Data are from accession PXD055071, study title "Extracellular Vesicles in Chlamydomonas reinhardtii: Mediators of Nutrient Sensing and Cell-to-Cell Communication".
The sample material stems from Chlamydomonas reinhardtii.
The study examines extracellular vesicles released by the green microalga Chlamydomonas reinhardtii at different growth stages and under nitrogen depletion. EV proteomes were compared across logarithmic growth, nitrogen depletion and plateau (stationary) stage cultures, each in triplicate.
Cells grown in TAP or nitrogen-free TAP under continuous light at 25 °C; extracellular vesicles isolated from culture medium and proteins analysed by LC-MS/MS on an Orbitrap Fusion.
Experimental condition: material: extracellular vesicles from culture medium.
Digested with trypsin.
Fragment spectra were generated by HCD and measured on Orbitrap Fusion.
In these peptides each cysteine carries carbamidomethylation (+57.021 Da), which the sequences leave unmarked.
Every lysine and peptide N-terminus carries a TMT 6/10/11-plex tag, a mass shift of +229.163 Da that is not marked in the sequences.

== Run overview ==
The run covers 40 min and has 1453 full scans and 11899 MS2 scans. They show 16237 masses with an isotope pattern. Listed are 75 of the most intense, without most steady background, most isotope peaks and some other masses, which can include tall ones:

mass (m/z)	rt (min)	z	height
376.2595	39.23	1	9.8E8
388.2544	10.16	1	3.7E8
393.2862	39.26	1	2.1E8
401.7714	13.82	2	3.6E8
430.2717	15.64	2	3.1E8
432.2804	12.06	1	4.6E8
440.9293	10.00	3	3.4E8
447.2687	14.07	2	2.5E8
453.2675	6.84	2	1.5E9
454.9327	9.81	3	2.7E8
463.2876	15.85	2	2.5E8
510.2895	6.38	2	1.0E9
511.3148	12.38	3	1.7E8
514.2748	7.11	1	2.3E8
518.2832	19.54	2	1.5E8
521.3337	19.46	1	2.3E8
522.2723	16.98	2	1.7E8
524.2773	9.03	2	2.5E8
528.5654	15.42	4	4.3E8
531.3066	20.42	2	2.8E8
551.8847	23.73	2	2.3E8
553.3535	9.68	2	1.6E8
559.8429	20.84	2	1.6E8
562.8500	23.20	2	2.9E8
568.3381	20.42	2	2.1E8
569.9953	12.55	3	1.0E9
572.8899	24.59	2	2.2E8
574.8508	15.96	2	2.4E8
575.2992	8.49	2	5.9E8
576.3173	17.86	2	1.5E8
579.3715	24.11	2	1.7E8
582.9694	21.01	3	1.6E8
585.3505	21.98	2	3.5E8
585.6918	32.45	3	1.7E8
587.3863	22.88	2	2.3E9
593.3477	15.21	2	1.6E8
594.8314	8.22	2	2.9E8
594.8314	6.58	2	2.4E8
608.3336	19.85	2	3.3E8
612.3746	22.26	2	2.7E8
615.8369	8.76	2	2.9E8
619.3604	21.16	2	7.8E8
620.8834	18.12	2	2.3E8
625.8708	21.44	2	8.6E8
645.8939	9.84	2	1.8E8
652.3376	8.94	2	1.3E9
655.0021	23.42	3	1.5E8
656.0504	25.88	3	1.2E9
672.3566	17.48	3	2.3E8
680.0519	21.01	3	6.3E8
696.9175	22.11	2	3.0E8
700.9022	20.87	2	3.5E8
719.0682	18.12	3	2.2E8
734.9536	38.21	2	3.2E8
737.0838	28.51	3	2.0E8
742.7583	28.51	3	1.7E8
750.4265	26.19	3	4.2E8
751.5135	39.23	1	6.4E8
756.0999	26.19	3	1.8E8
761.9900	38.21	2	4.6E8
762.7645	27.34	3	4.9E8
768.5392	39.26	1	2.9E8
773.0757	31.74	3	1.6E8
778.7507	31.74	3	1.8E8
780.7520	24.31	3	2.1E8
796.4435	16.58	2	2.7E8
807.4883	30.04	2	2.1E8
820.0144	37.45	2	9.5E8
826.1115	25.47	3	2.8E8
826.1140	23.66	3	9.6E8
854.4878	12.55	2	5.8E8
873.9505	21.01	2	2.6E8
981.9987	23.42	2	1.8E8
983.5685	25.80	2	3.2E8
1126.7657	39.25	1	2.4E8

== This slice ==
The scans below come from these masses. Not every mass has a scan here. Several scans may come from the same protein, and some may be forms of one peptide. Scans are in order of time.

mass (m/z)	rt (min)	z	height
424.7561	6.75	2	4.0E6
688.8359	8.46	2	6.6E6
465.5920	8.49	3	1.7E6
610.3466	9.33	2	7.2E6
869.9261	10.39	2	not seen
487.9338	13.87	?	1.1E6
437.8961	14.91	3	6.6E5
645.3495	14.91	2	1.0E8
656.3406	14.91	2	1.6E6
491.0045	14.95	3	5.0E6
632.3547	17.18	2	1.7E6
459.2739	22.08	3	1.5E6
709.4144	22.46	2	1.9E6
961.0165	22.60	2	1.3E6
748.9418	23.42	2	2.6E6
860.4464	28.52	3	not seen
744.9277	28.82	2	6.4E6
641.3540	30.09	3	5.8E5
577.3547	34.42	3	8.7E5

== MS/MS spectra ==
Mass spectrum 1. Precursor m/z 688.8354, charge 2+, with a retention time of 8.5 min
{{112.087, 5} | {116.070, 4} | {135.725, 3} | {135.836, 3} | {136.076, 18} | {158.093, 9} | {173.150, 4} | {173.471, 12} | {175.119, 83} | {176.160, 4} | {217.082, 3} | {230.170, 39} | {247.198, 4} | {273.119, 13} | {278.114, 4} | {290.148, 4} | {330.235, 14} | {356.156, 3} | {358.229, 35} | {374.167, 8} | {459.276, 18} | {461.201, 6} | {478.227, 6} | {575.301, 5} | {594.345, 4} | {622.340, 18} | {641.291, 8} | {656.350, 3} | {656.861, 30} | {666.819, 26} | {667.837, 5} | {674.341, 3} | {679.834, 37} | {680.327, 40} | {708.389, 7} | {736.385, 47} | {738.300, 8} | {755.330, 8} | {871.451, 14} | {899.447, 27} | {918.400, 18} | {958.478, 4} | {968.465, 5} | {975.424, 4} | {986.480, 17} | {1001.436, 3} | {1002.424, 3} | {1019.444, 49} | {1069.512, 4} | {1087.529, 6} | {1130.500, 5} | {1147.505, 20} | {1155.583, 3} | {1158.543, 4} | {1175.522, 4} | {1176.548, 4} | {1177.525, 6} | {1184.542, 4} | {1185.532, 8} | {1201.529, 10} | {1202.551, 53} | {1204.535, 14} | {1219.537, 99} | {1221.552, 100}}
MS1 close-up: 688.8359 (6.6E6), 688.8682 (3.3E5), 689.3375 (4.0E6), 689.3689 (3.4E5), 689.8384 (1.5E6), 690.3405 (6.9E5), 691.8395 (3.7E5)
Peptide call: QTYNYSTDR 99%
Source protein: Protein kinase domain-containing protein (CHLRE_12g511850v5, A0A2K3D2I5)
Identified fragments: 112.087 immonium R-NH3, 136.076 immonium Y, 158.093 y1-NH3, 175.119 y1, 217.082 int. TD, 230.170 tag ion, 273.119 y2-NH3, 278.114 int. YN, 290.148 y2, 330.235 a1, 358.229 b1, 374.167 y3-NH3, 459.276 b2, 461.201 y4-NH3, 478.227 y4, 594.345 a3, 622.340 b3, 641.291 y5, 679.834 prec-H2O++, 680.327 prec-NH3++, 708.389 a4, 736.385 b4, 738.300 y6-NH3, 755.330 y6, 871.451 a5, 899.447 b5, 918.400 y7, 958.478 a6, 968.465 b6-H2O, 986.480 b6, 1001.436 y8-H2O, 1002.424 y8-NH3, 1019.444 y8, 1069.512 b7-H2O, 1087.529 b7, 1184.542 b8-H2O, 1185.532 b8-NH3, 1202.551 b8

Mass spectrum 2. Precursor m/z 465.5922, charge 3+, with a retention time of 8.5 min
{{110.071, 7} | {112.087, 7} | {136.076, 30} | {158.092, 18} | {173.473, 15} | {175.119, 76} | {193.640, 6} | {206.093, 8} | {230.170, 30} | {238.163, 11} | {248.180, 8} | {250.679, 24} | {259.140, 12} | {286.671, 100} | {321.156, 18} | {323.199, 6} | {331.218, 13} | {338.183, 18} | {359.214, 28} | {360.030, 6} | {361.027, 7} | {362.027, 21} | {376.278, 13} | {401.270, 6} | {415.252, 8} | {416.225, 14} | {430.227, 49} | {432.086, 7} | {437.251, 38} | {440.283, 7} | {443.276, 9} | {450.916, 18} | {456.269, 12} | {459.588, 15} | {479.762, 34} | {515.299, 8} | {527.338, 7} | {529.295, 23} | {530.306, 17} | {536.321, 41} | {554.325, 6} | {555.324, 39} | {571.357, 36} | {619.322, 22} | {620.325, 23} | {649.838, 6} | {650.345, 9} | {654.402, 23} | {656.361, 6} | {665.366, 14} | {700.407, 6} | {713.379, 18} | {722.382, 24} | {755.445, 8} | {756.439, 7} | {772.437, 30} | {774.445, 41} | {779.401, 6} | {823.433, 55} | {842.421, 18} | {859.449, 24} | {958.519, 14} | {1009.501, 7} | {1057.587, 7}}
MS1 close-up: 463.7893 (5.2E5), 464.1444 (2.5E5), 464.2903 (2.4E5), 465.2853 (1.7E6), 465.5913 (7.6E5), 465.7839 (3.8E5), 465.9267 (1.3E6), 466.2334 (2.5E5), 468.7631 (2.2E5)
Peptide call: RADTGEVVYR 99%
Source protein: Bardet-Biedl syndrome 2 protein homolog (CHLRE_06g257250v5, A0A2K3DMF6)
Identified fragments: 112.087 immonium R-NH3, 136.076 immonium Y, 158.092 y1-NH3, 175.119 y1, 193.640 b1++, 230.170 tag ion, 286.671 b3++, 321.156 y2-NH3, 338.183 y2, 430.227 b6++, 437.251 y3, 440.283 b2-NH3, 459.588 prec-H2O+++, 479.762 b7++, 529.295 b8++, 536.321 y4, 554.325 b3-H2O, 656.361 b4-NH3, 665.366 y5, 713.379 b5-NH3, 722.382 y6, 823.433 y7, 842.421 b6-NH3, 859.449 b6, 958.519 b7, 1009.501 y9, 1057.587 b8

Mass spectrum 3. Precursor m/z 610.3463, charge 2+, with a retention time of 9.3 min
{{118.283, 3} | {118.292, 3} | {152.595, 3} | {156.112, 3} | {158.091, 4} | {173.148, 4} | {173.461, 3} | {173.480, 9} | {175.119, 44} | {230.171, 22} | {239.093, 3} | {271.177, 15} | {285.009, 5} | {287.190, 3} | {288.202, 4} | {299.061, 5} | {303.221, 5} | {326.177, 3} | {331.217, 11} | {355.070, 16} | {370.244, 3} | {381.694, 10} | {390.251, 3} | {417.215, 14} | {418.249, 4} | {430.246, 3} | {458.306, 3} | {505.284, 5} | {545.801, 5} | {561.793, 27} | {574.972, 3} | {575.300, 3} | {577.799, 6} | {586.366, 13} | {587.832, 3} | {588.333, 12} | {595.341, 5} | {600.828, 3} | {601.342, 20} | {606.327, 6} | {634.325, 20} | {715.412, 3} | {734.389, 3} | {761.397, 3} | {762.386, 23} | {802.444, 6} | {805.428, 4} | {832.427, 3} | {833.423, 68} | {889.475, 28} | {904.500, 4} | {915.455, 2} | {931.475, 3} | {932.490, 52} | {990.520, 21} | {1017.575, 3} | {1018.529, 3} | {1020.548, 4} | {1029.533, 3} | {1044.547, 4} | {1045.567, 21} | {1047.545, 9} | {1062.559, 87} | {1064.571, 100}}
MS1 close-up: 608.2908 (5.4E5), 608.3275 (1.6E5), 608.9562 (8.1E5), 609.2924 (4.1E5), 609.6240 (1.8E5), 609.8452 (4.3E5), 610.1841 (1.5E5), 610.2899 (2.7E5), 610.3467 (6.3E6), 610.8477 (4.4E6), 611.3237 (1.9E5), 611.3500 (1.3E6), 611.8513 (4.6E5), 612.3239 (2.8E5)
Peptide call: TSSEQAVIR 99%
Source protein: Bardet-Biedl syndrome 2 protein homolog (CHLRE_06g257250v5, A0A2K3DMF6)
Identified fragments: 158.091 y1-NH3, 175.119 y1, 230.171 tag ion, 271.177 y2-NH3, 288.202 y2, 303.221 a1, 331.217 b1, 370.244 y3-NH3, 390.251 a2, 418.249 b2, 458.306 y4, 505.284 b3, 586.366 y5, 601.342 prec-H2O++, 606.327 a4, 634.325 b4, 715.412 y6, 734.389 a5, 762.386 b5, 802.444 y7, 805.428 a6, 833.423 b6, 889.475 y8, 904.500 a7, 915.455 b7-NH3, 932.490 b7, 1017.575 a8, 1045.567 b8

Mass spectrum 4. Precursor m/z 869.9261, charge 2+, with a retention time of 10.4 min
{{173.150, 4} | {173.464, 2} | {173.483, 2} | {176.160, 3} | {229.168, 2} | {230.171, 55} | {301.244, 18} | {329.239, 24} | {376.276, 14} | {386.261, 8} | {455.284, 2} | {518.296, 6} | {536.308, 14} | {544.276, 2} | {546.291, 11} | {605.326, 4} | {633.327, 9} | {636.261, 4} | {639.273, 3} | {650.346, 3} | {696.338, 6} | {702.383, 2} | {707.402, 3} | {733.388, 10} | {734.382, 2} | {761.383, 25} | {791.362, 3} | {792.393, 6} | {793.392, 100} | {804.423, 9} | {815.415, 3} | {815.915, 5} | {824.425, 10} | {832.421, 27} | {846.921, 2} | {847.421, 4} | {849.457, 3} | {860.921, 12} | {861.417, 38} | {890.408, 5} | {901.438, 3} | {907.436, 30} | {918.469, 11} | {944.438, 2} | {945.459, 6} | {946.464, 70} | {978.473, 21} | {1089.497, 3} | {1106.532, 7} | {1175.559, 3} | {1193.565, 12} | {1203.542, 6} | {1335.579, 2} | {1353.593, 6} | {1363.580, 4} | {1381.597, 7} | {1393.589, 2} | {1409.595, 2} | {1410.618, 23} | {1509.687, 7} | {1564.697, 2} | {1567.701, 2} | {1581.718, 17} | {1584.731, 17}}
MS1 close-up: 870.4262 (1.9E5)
Peptide call: VGCSQANPCCK 99%
Source protein: Pherophorin domain-containing protein (CHLRE_09g409901v5, A0A2K3DFJ2)
Identified fragments: 230.171 tag ion, 301.244 a1, 329.239 b1, 376.276 y1, 386.261 b2, 518.296 a3, 536.308 y2, 546.291 b3, 605.326 a4, 633.327 b4, 696.338 y3, 733.388 a5, 761.383 b5, 793.392 y4, 804.423 a6, 832.421 b6, 860.921 prec-H2O++, 861.417 prec-NH3++, 890.408 y5-NH3, 907.436 y5, 918.469 a7, 946.464 b7, 978.473 y6, 1089.497 y7-NH3, 1106.532 y7, 1175.559 y8-H2O, 1193.565 y8, 1203.542 b9, 1335.579 y9-H2O, 1353.593 y9, 1363.580 b10, 1393.589 y10-NH3, 1410.618 y10

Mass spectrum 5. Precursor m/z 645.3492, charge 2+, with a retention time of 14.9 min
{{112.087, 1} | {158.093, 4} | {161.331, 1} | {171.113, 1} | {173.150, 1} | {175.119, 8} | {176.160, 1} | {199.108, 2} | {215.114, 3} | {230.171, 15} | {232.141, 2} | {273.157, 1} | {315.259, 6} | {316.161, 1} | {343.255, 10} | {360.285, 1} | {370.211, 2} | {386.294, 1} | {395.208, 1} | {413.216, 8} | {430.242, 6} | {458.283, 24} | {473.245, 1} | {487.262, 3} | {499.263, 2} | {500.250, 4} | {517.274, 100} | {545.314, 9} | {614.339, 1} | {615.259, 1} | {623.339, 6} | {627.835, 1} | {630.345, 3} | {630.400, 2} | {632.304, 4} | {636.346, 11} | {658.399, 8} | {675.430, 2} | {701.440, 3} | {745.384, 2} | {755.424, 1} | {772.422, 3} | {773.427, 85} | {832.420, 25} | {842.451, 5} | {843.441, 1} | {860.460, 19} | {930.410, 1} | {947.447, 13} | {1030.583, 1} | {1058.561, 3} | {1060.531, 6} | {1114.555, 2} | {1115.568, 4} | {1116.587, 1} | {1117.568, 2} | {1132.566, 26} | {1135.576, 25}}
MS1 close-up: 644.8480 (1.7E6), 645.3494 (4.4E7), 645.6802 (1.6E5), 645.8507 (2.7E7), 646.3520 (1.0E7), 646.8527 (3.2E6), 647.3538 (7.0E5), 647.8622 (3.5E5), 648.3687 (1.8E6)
Peptide call: LDSIDSPTGR 99%
Source protein: Pherophorin domain-containing protein (CHLRE_09g409901v5, A0A2K3DFJ2)
Identified fragments: 112.087 immonium R-NH3, 158.093 y1-NH3, 171.113 int. PT-CO, 175.119 y1, 199.108 int. PT, 215.114 y2-NH3, 230.171 tag ion, 232.141 y2, 315.259 a1, 316.161 y3-NH3, 343.255 b1, 413.216 y4-NH3, 430.242 y4, 458.283 b2, 499.263 y5-H2O, 500.250 y5-NH3, 517.274 y5, 545.314 b3, 630.400 a4, 632.304 y6, 636.346 prec-H2O++, 658.399 b4, 745.384 y7, 773.427 b5, 832.420 y8, 842.451 b6-H2O, 860.460 b6, 947.447 y9, 1058.561 b8

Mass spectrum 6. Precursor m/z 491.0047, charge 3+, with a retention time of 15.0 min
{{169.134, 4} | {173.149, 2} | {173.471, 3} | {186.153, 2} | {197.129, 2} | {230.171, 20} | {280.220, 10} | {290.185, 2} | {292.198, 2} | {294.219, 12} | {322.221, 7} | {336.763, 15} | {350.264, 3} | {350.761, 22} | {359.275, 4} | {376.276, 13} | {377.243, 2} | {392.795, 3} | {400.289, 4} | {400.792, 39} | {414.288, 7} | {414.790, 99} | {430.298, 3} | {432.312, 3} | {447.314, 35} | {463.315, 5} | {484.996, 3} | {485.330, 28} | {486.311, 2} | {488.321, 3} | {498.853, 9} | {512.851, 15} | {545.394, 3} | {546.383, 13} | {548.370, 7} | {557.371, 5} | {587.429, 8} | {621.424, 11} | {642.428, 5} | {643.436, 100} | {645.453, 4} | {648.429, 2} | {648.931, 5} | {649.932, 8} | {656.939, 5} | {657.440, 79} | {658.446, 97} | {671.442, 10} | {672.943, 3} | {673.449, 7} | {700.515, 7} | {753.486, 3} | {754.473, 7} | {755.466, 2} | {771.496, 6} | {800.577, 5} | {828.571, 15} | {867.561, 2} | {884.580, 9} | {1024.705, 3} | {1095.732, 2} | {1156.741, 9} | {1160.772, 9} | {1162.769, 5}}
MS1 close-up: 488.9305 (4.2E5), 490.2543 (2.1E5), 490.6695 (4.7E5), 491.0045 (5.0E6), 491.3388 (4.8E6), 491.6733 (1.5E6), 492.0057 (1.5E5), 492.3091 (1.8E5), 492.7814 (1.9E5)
Peptide call: KLQPVAK 99%
Source protein: Protein kinase domain-containing protein (CHLRE_12g511850v5, A0A2K3D2I5)
Identified fragments: 169.134 int. PV-CO, 197.129 int. PV, 230.171 tag ion, 294.219 b1++, 322.221 y4++, 350.761 b2++, 376.276 y1, 414.790 b3++, 447.314 y2, 463.315 b4++, 485.330 prec-NH3+++, 512.851 b5++, 546.383 y3, 548.370 b6++, 587.429 b1, 643.436 y4, 700.515 b2, 754.473 y5-NH3, 771.496 y5, 800.577 a3, 828.571 b3, 867.561 y6-NH3, 884.580 y6, 1095.732 b6

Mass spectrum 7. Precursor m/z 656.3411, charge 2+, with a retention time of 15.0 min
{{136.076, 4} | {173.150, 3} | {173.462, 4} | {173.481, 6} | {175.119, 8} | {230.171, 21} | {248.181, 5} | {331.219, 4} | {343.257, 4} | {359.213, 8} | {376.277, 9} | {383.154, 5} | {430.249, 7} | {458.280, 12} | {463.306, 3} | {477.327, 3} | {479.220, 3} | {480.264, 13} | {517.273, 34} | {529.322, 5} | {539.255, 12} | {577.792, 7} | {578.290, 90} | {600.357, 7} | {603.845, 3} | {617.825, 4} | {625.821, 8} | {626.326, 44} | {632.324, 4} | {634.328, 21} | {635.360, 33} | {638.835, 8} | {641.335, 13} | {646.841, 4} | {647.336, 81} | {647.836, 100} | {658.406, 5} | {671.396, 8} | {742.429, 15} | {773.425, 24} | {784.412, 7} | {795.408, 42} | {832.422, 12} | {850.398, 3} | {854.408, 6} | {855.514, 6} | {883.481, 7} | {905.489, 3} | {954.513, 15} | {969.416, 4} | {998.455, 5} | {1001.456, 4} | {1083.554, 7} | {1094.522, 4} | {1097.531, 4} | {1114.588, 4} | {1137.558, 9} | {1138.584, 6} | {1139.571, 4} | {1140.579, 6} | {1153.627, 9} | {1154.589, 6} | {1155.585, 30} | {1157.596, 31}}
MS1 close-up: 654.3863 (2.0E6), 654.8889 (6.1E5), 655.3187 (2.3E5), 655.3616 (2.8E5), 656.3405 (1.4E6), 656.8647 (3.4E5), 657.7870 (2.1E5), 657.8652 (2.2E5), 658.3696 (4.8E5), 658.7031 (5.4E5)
Compared with scan 5, the neutral mass is about 21.98 Da heavier. Shared peaks include scan 5's b1, b2, b4, y1, y4 and y5. Moved by the same mass: scan 5's b5 to 795.408, y8 to 854.408, y9 to 969.416.
Peptide call: LDSIDSPTGR with a sodium ion in place of a proton (+21.982 Da); the site is not settled 90%
Source protein: Pherophorin domain-containing protein (CHLRE_09g409901v5, A0A2K3DFJ2)
Identified fragments: 175.119 y1, 230.171 tag ion, 343.257 b1, 430.249 y4, 458.280 b2, 517.273 y5, 647.336 prec-H2O++, 647.836 prec-NH3++, 658.406 b4, 795.408 b5, 854.408 y8, 969.416 y9, 1137.558 b9

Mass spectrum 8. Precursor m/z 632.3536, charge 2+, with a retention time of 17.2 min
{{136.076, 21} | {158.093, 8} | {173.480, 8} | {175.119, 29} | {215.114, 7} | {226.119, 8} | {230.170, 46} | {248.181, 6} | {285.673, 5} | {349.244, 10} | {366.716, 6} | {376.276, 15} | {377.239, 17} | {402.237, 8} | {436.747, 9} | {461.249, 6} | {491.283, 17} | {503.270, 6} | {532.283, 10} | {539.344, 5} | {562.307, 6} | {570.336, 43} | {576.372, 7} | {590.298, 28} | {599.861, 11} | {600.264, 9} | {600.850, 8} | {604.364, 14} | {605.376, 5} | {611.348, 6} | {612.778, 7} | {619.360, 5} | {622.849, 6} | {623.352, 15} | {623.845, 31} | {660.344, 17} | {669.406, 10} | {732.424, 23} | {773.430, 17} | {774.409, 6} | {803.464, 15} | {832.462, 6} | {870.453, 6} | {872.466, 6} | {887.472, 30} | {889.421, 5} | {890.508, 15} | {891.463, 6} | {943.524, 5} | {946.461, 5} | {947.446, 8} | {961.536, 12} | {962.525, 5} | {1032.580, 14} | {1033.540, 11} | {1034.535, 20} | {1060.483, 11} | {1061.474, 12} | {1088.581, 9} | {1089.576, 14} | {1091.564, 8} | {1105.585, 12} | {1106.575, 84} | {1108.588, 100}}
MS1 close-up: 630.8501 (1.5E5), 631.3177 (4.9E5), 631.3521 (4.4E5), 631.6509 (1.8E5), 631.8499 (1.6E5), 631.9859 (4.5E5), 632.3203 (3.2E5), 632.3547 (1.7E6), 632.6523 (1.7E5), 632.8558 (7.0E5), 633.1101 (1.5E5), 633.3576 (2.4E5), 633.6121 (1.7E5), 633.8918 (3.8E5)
Peptide call: FNLQASAAGR 99%
Source protein: Bardet-Biedl syndrome 2 protein homolog (CHLRE_06g257250v5, A0A2K3DMF6)
Identified fragments: 158.093 y1-NH3, 175.119 y1, 215.114 y2-NH3, 230.170 tag ion, 349.244 a1, 377.239 b1, 461.249 y5, 491.283 b2, 532.283 y6, 576.372 a3, 604.364 b3, 623.352 prec-H2O++, 623.845 prec-NH3++, 660.344 y7, 732.424 b4, 773.430 y8, 803.464 b5, 870.453 y9-NH3, 887.472 y9, 890.508 b6, 943.524 b7-H2O, 961.536 b7, 1032.580 b8, 1089.576 b9

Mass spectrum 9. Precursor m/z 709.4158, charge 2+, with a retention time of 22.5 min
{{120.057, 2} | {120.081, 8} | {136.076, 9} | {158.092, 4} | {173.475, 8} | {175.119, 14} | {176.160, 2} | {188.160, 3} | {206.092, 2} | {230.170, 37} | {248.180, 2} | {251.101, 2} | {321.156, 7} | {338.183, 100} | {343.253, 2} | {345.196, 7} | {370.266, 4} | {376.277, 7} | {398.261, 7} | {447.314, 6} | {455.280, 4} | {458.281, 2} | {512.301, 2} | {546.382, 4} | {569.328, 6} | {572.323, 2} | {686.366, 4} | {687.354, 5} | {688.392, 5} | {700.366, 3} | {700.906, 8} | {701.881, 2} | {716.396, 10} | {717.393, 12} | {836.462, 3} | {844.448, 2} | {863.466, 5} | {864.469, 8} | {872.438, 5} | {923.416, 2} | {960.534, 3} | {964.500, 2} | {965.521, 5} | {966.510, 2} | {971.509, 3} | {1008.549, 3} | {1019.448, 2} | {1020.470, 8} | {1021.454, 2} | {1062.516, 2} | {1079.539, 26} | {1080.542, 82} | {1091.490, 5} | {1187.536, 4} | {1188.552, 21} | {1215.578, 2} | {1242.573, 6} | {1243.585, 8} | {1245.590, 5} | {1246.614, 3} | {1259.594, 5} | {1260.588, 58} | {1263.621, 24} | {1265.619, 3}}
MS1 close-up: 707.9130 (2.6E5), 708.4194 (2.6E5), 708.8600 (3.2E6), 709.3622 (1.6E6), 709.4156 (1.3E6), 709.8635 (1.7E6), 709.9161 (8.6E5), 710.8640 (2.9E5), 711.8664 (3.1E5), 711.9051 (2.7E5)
Peptide call: DINNWVAK 90%
Source protein: Uncharacterized protein (CHLRE_05g243800v5, A8I5A0)
Identified fragments: 230.170 tag ion, 345.196 b1, 376.277 y1, 447.314 y2, 458.281 b2, 546.382 y3, 572.323 b3, 686.366 b4, 700.906 prec-NH3++, 844.448 a5, 872.438 b5, 960.534 y6, 971.509 b6

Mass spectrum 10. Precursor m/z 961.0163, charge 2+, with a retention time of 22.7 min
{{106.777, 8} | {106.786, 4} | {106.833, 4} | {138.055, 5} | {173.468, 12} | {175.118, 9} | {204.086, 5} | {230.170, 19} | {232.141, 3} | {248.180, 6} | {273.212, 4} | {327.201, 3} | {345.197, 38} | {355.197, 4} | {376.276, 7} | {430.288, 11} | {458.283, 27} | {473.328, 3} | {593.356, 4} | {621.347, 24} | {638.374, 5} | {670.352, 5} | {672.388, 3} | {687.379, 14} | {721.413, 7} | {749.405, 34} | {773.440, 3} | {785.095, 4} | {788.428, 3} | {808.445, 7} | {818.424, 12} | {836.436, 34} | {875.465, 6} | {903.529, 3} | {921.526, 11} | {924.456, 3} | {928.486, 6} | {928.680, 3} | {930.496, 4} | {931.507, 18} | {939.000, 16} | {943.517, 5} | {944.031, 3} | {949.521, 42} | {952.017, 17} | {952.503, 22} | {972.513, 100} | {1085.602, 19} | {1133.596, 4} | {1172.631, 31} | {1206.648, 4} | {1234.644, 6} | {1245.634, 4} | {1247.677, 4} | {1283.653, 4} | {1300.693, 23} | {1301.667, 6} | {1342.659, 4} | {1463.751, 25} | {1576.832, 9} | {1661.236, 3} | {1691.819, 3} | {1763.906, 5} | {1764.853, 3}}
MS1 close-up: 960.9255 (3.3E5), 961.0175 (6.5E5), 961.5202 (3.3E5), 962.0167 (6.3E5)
Peptide call: DIYQSLPSTPSAVTGR 99%
Source protein: Peptidase S8/S53 domain-containing protein (CHLRE_03g145827v5, A0A2K3DVD5)
Identified fragments: 175.118 y1, 230.170 tag ion, 232.141 y2, 345.197 b1, 355.197 int. PSAV, 430.288 a2, 458.283 b2, 593.356 a3, 621.347 b3, 670.352 y7-NH3, 687.379 y7, 721.413 a4, 749.405 b4, 788.428 y8, 808.445 a5, 818.424 b5-H2O, 836.436 b5, 875.465 y9, 921.526 a6, 931.507 b6-H2O, 949.521 b6, 952.017 prec-H2O++, 952.503 prec-NH3++, 972.513 y10, 1085.602 y11, 1133.596 b8, 1172.631 y12, 1234.644 b9, 1283.653 y13-NH3, 1300.693 y13, 1463.751 y14, 1576.832 y15

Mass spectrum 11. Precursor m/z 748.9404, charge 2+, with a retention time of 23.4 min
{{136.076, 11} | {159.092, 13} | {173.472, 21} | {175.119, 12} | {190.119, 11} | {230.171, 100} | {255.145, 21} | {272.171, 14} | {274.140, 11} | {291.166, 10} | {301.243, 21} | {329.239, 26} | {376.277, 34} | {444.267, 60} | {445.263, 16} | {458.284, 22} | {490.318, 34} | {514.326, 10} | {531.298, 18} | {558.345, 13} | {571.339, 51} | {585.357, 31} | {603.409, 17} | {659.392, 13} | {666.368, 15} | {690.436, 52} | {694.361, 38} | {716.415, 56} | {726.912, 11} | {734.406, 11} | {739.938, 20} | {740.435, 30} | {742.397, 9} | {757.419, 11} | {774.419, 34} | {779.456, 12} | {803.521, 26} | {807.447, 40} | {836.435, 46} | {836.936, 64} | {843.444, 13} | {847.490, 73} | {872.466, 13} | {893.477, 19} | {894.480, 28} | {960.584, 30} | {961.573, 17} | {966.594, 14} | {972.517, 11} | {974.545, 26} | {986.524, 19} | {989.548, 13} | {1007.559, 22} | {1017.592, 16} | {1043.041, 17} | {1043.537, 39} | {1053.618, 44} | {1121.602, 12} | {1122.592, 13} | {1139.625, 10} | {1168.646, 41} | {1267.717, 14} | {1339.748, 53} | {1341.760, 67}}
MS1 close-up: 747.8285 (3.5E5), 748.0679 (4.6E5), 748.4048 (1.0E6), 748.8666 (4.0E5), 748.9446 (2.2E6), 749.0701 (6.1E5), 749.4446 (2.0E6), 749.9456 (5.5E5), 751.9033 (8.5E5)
Peptide call: VDSYISINK 99%
Source protein: Bardet-Biedl syndrome 2 protein homolog (CHLRE_06g257250v5, A0A2K3DMF6)
Identified fragments: 136.076 immonium Y, 230.171 tag ion, 301.243 a1, 329.239 b1, 376.277 y1, 444.267 b2, 490.318 y2, 531.298 b3, 603.409 y3, 666.368 a4, 690.436 y4, 694.361 b4, 739.938 prec-H2O++, 740.435 prec-NH3++, 779.456 a5, 803.521 y5, 807.447 b5, 894.480 b6, 966.594 y6, 989.548 b7-H2O, 1007.559 b7, 1053.618 y7, 1121.602 b8, 1168.646 y8

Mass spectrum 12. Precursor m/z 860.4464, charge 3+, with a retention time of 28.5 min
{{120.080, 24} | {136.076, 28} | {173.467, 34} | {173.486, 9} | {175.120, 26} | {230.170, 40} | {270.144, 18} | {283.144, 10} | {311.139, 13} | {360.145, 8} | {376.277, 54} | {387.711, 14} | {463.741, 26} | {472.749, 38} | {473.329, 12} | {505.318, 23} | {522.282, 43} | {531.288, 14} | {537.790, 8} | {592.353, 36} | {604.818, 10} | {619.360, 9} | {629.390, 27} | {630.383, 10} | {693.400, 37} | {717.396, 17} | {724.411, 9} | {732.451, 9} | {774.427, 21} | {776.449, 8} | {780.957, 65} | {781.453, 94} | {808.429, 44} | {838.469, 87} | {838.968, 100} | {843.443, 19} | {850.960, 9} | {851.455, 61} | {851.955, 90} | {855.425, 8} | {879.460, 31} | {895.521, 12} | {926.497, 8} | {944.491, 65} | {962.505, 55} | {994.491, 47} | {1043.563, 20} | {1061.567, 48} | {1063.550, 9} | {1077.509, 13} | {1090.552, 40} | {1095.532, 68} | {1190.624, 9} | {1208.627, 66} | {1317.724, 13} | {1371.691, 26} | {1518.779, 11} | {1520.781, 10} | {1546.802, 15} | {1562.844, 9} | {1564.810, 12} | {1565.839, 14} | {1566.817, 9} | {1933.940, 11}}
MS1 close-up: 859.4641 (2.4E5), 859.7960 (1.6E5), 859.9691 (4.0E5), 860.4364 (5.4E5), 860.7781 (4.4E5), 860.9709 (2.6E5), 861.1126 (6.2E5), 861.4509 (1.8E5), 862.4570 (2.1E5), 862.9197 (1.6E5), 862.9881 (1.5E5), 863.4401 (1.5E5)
Peptide call: ATISDGSTVFYITDADTSEK 99%
Source protein: Uncharacterized protein (CHLRE_01g061077v5, A8JCS8)
Identified fragments: 120.080 immonium F, 136.076 immonium Y, 230.170 tag ion, 283.144 int. FY-CO, 311.139 int. FY, 376.277 y1, 505.318 y2, 592.353 y3, 604.818 y9++, 693.400 y4, 717.396 b5, 774.427 b6, 808.429 y5, 843.443 b7-H2O, 879.460 y6, 944.491 b8-H2O, 962.505 b8, 994.491 y7, 1043.563 b9-H2O, 1061.567 b9, 1077.509 y8-H2O, 1095.532 y8, 1190.624 b10-H2O, 1208.627 b10, 1371.691 b11, 1518.779 y11

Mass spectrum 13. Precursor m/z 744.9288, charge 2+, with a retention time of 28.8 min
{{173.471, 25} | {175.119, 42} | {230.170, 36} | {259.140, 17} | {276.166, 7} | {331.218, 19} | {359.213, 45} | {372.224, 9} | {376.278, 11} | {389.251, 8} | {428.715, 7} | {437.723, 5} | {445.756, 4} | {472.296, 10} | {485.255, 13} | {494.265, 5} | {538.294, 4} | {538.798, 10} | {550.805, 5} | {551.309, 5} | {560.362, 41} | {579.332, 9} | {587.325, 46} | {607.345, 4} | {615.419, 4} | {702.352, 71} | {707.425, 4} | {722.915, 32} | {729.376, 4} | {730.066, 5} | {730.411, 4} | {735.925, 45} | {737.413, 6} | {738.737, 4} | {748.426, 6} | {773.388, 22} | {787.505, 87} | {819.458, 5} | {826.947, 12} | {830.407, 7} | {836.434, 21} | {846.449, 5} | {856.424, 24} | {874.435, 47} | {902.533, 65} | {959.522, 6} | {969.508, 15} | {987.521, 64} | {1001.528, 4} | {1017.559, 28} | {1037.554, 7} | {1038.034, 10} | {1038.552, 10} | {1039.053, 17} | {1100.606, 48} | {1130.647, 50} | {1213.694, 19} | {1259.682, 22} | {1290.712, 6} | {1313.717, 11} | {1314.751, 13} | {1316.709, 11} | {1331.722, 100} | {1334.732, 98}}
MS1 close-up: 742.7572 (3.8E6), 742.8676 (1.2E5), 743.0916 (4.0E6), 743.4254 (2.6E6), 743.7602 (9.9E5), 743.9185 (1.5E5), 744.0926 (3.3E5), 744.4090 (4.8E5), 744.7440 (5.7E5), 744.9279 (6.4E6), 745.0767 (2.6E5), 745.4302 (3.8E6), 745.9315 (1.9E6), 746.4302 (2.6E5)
Peptide call: ELDDATLLLTR 99%
Source protein: Uncharacterized protein (CHLRE_05g243800v5, A8I5A0)
Identified fragments: 175.119 y1, 230.170 tag ion, 259.140 y2-NH3, 276.166 y2, 331.218 a1, 359.213 b1, 372.224 y3-NH3, 389.251 y3, 472.296 b2, 587.325 b3, 615.419 y5, 702.352 b4, 735.925 prec-H2O++, 773.388 b5, 787.505 y7, 856.424 b6-H2O, 874.435 b6, 902.533 y8, 959.522 a7, 969.508 b7-H2O, 987.521 b7, 1017.559 y9, 1100.606 b8, 1130.647 y10, 1213.694 b9

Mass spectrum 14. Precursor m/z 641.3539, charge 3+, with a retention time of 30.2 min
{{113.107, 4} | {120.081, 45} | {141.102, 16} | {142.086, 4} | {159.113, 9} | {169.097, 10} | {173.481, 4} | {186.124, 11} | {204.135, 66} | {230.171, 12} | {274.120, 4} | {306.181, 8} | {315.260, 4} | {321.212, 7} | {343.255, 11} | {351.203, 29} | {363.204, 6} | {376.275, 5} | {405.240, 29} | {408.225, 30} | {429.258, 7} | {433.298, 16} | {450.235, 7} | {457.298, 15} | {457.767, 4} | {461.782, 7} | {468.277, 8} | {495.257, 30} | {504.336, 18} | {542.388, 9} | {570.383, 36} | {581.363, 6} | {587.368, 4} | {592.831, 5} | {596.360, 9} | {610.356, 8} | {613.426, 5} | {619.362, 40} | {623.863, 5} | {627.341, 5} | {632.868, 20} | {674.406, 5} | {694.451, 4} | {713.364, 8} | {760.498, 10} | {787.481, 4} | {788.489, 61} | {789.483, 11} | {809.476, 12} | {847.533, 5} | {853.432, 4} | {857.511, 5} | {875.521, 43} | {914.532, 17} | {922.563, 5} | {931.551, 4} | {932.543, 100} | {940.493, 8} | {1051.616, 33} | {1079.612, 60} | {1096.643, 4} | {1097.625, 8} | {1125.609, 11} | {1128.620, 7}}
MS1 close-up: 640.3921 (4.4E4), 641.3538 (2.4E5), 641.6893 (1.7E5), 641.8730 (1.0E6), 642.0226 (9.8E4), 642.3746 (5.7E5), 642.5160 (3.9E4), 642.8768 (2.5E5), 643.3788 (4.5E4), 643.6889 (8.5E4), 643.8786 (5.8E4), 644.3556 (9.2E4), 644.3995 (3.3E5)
Peptide call: THLLDLFDSM(ox)AGK 99%
Source protein: Glycosyl transferase CAP10 domain-containing protein (CHLRE_09g414150v5, A0A2K3DFW8)
Identified fragments: 120.081 immonium F, 230.171 tag ion, 376.275 y1, 405.240 b5++, 433.298 y2, 461.782 b6++, 468.277 b2, 504.336 y3, 581.363 b3, 592.831 b8++, 627.341 b9-H2O++, 674.406 y5-CH4SO, 694.451 b4, 809.476 b5, 853.432 y6, 922.563 b6, 1051.616 b7-H2O

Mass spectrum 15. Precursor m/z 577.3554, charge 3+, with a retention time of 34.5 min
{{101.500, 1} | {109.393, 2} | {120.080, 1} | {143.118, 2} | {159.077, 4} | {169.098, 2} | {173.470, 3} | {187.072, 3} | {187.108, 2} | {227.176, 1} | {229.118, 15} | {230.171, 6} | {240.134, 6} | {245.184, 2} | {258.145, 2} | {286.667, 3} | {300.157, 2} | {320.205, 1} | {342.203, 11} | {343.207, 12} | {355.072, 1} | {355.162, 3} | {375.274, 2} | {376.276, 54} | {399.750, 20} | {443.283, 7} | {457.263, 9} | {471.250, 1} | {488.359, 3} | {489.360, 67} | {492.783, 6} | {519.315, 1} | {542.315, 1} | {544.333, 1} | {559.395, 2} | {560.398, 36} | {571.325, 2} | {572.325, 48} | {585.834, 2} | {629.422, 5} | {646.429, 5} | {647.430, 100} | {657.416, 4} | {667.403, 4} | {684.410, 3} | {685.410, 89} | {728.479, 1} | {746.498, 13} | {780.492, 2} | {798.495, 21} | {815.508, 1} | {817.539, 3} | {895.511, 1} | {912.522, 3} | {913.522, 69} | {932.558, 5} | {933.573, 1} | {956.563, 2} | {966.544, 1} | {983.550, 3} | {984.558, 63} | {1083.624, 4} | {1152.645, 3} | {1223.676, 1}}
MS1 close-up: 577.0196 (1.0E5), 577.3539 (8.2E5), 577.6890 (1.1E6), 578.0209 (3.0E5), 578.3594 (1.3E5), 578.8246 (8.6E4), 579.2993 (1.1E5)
Peptide call: NVELLDAVSALK 99%
Source protein: Uncharacterized protein (CHLRE_01g061077v5, A8JCS8)
Identified fragments: 159.077 int. SA, 169.098 int. VS-H2O, 187.072 int. DA, 187.108 int. VS, 227.176 int. LL, 229.118 int. VE, 230.171 tag ion, 240.134 int. AVS-H2O, 245.184 y2++, 258.145 int. AVS, 300.157 int. LDA, 342.203 int. VEL, 376.276 y1, 443.283 b2, 489.360 y2, 544.333 a3, 560.398 y3, 572.325 b3, 629.422 y4-H2O, 647.430 y4, 657.416 a4, 667.403 b4-H2O, 685.410 b4, 746.498 y5, 798.495 b5, 817.539 y6, 895.511 b6-H2O, 913.522 b6, 932.558 y7, 956.563 a7, 966.544 b7-H2O, 984.558 b7, 1083.624 b8, 1152.645 b9-H2O, 1223.676 b10-H2O

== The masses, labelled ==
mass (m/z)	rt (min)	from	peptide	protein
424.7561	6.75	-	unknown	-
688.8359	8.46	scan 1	QTYNYSTDR	Protein kinase domain-containing protein (A0A2K3D2I5)
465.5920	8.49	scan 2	RADTGEVVYR	Bardet-Biedl syndrome 2 protein homolog (A0A2K3DMF6)
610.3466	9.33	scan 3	TSSEQAVIR	Bardet-Biedl syndrome 2 protein homolog (A0A2K3DMF6)
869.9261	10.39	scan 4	VGCSQANPCCK	Pherophorin domain-containing protein (A0A2K3DFJ2)
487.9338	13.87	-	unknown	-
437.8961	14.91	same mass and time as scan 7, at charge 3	LDSIDSPTGR with a sodium ion in place of a proton (+21.982 Da); the site is not settled	Pherophorin domain-containing protein (A0A2K3DFJ2)
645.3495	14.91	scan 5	LDSIDSPTGR	Pherophorin domain-containing protein (A0A2K3DFJ2)
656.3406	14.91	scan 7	LDSIDSPTGR + a sodium ion in place of a proton (+21.982 Da) (site open)	Pherophorin domain-containing protein (A0A2K3DFJ2)
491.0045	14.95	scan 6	KLQPVAK	Protein kinase domain-containing protein (A0A2K3D2I5)
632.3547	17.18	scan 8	FNLQASAAGR	Bardet-Biedl syndrome 2 protein homolog (A0A2K3DMF6)
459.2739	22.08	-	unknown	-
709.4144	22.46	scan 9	DINNWVAK	Uncharacterized protein (A8I5A0)
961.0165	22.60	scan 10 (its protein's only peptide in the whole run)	DIYQSLPSTPSAVTGR	Peptidase S8/S53 domain-containing protein (A0A2K3DVD5) (rests on one peptide)
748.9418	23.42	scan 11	VDSYISINK	Bardet-Biedl syndrome 2 protein homolog (A0A2K3DMF6)
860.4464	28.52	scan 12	ATISDGSTVFYITDADTSEK	Uncharacterized protein (A8JCS8)
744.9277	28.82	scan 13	ELDDATLLLTR	Uncharacterized protein (A8I5A0)
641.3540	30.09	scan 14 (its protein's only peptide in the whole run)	THLLDLFDSM(ox)AGK	Glycosyl transferase CAP10 domain-containing protein (A0A2K3DFW8) (rests on one peptide)
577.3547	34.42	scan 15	NVELLDAVSALK	Uncharacterized protein (A8JCS8)

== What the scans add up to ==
- Scans 1 and 6: 2 peptides of Protein kinase domain-containing protein (CHLRE_12g511850v5, A0A2K3D2I5). These scans cover residues 160-168 and 484-490 of its 492 residues.
- Scans 2, 3, 8 and 11: 4 peptides of Bardet-Biedl syndrome 2 protein homolog (CHLRE_06g257250v5, A0A2K3DMF6). These scans cover residues 261-270, 372-380, 391-399 and 502-511 of its 708 residues.
- Scans 4, 5 and 7: 2 peptides of Pherophorin domain-containing protein (CHLRE_09g409901v5, A0A2K3DFJ2). These scans cover residues 81-90 and 101-111 of its 313 residues.
- Scans 9 and 13: 2 peptides of Uncharacterized protein (CHLRE_05g243800v5, A8I5A0). These scans cover residues 112-119 and 166-176 of its 178 residues.
- Scans 12 and 15: 2 peptides of Uncharacterized protein (CHLRE_01g061077v5, A8JCS8). These scans cover residues 90-101 and 110-129 of its 273 residues.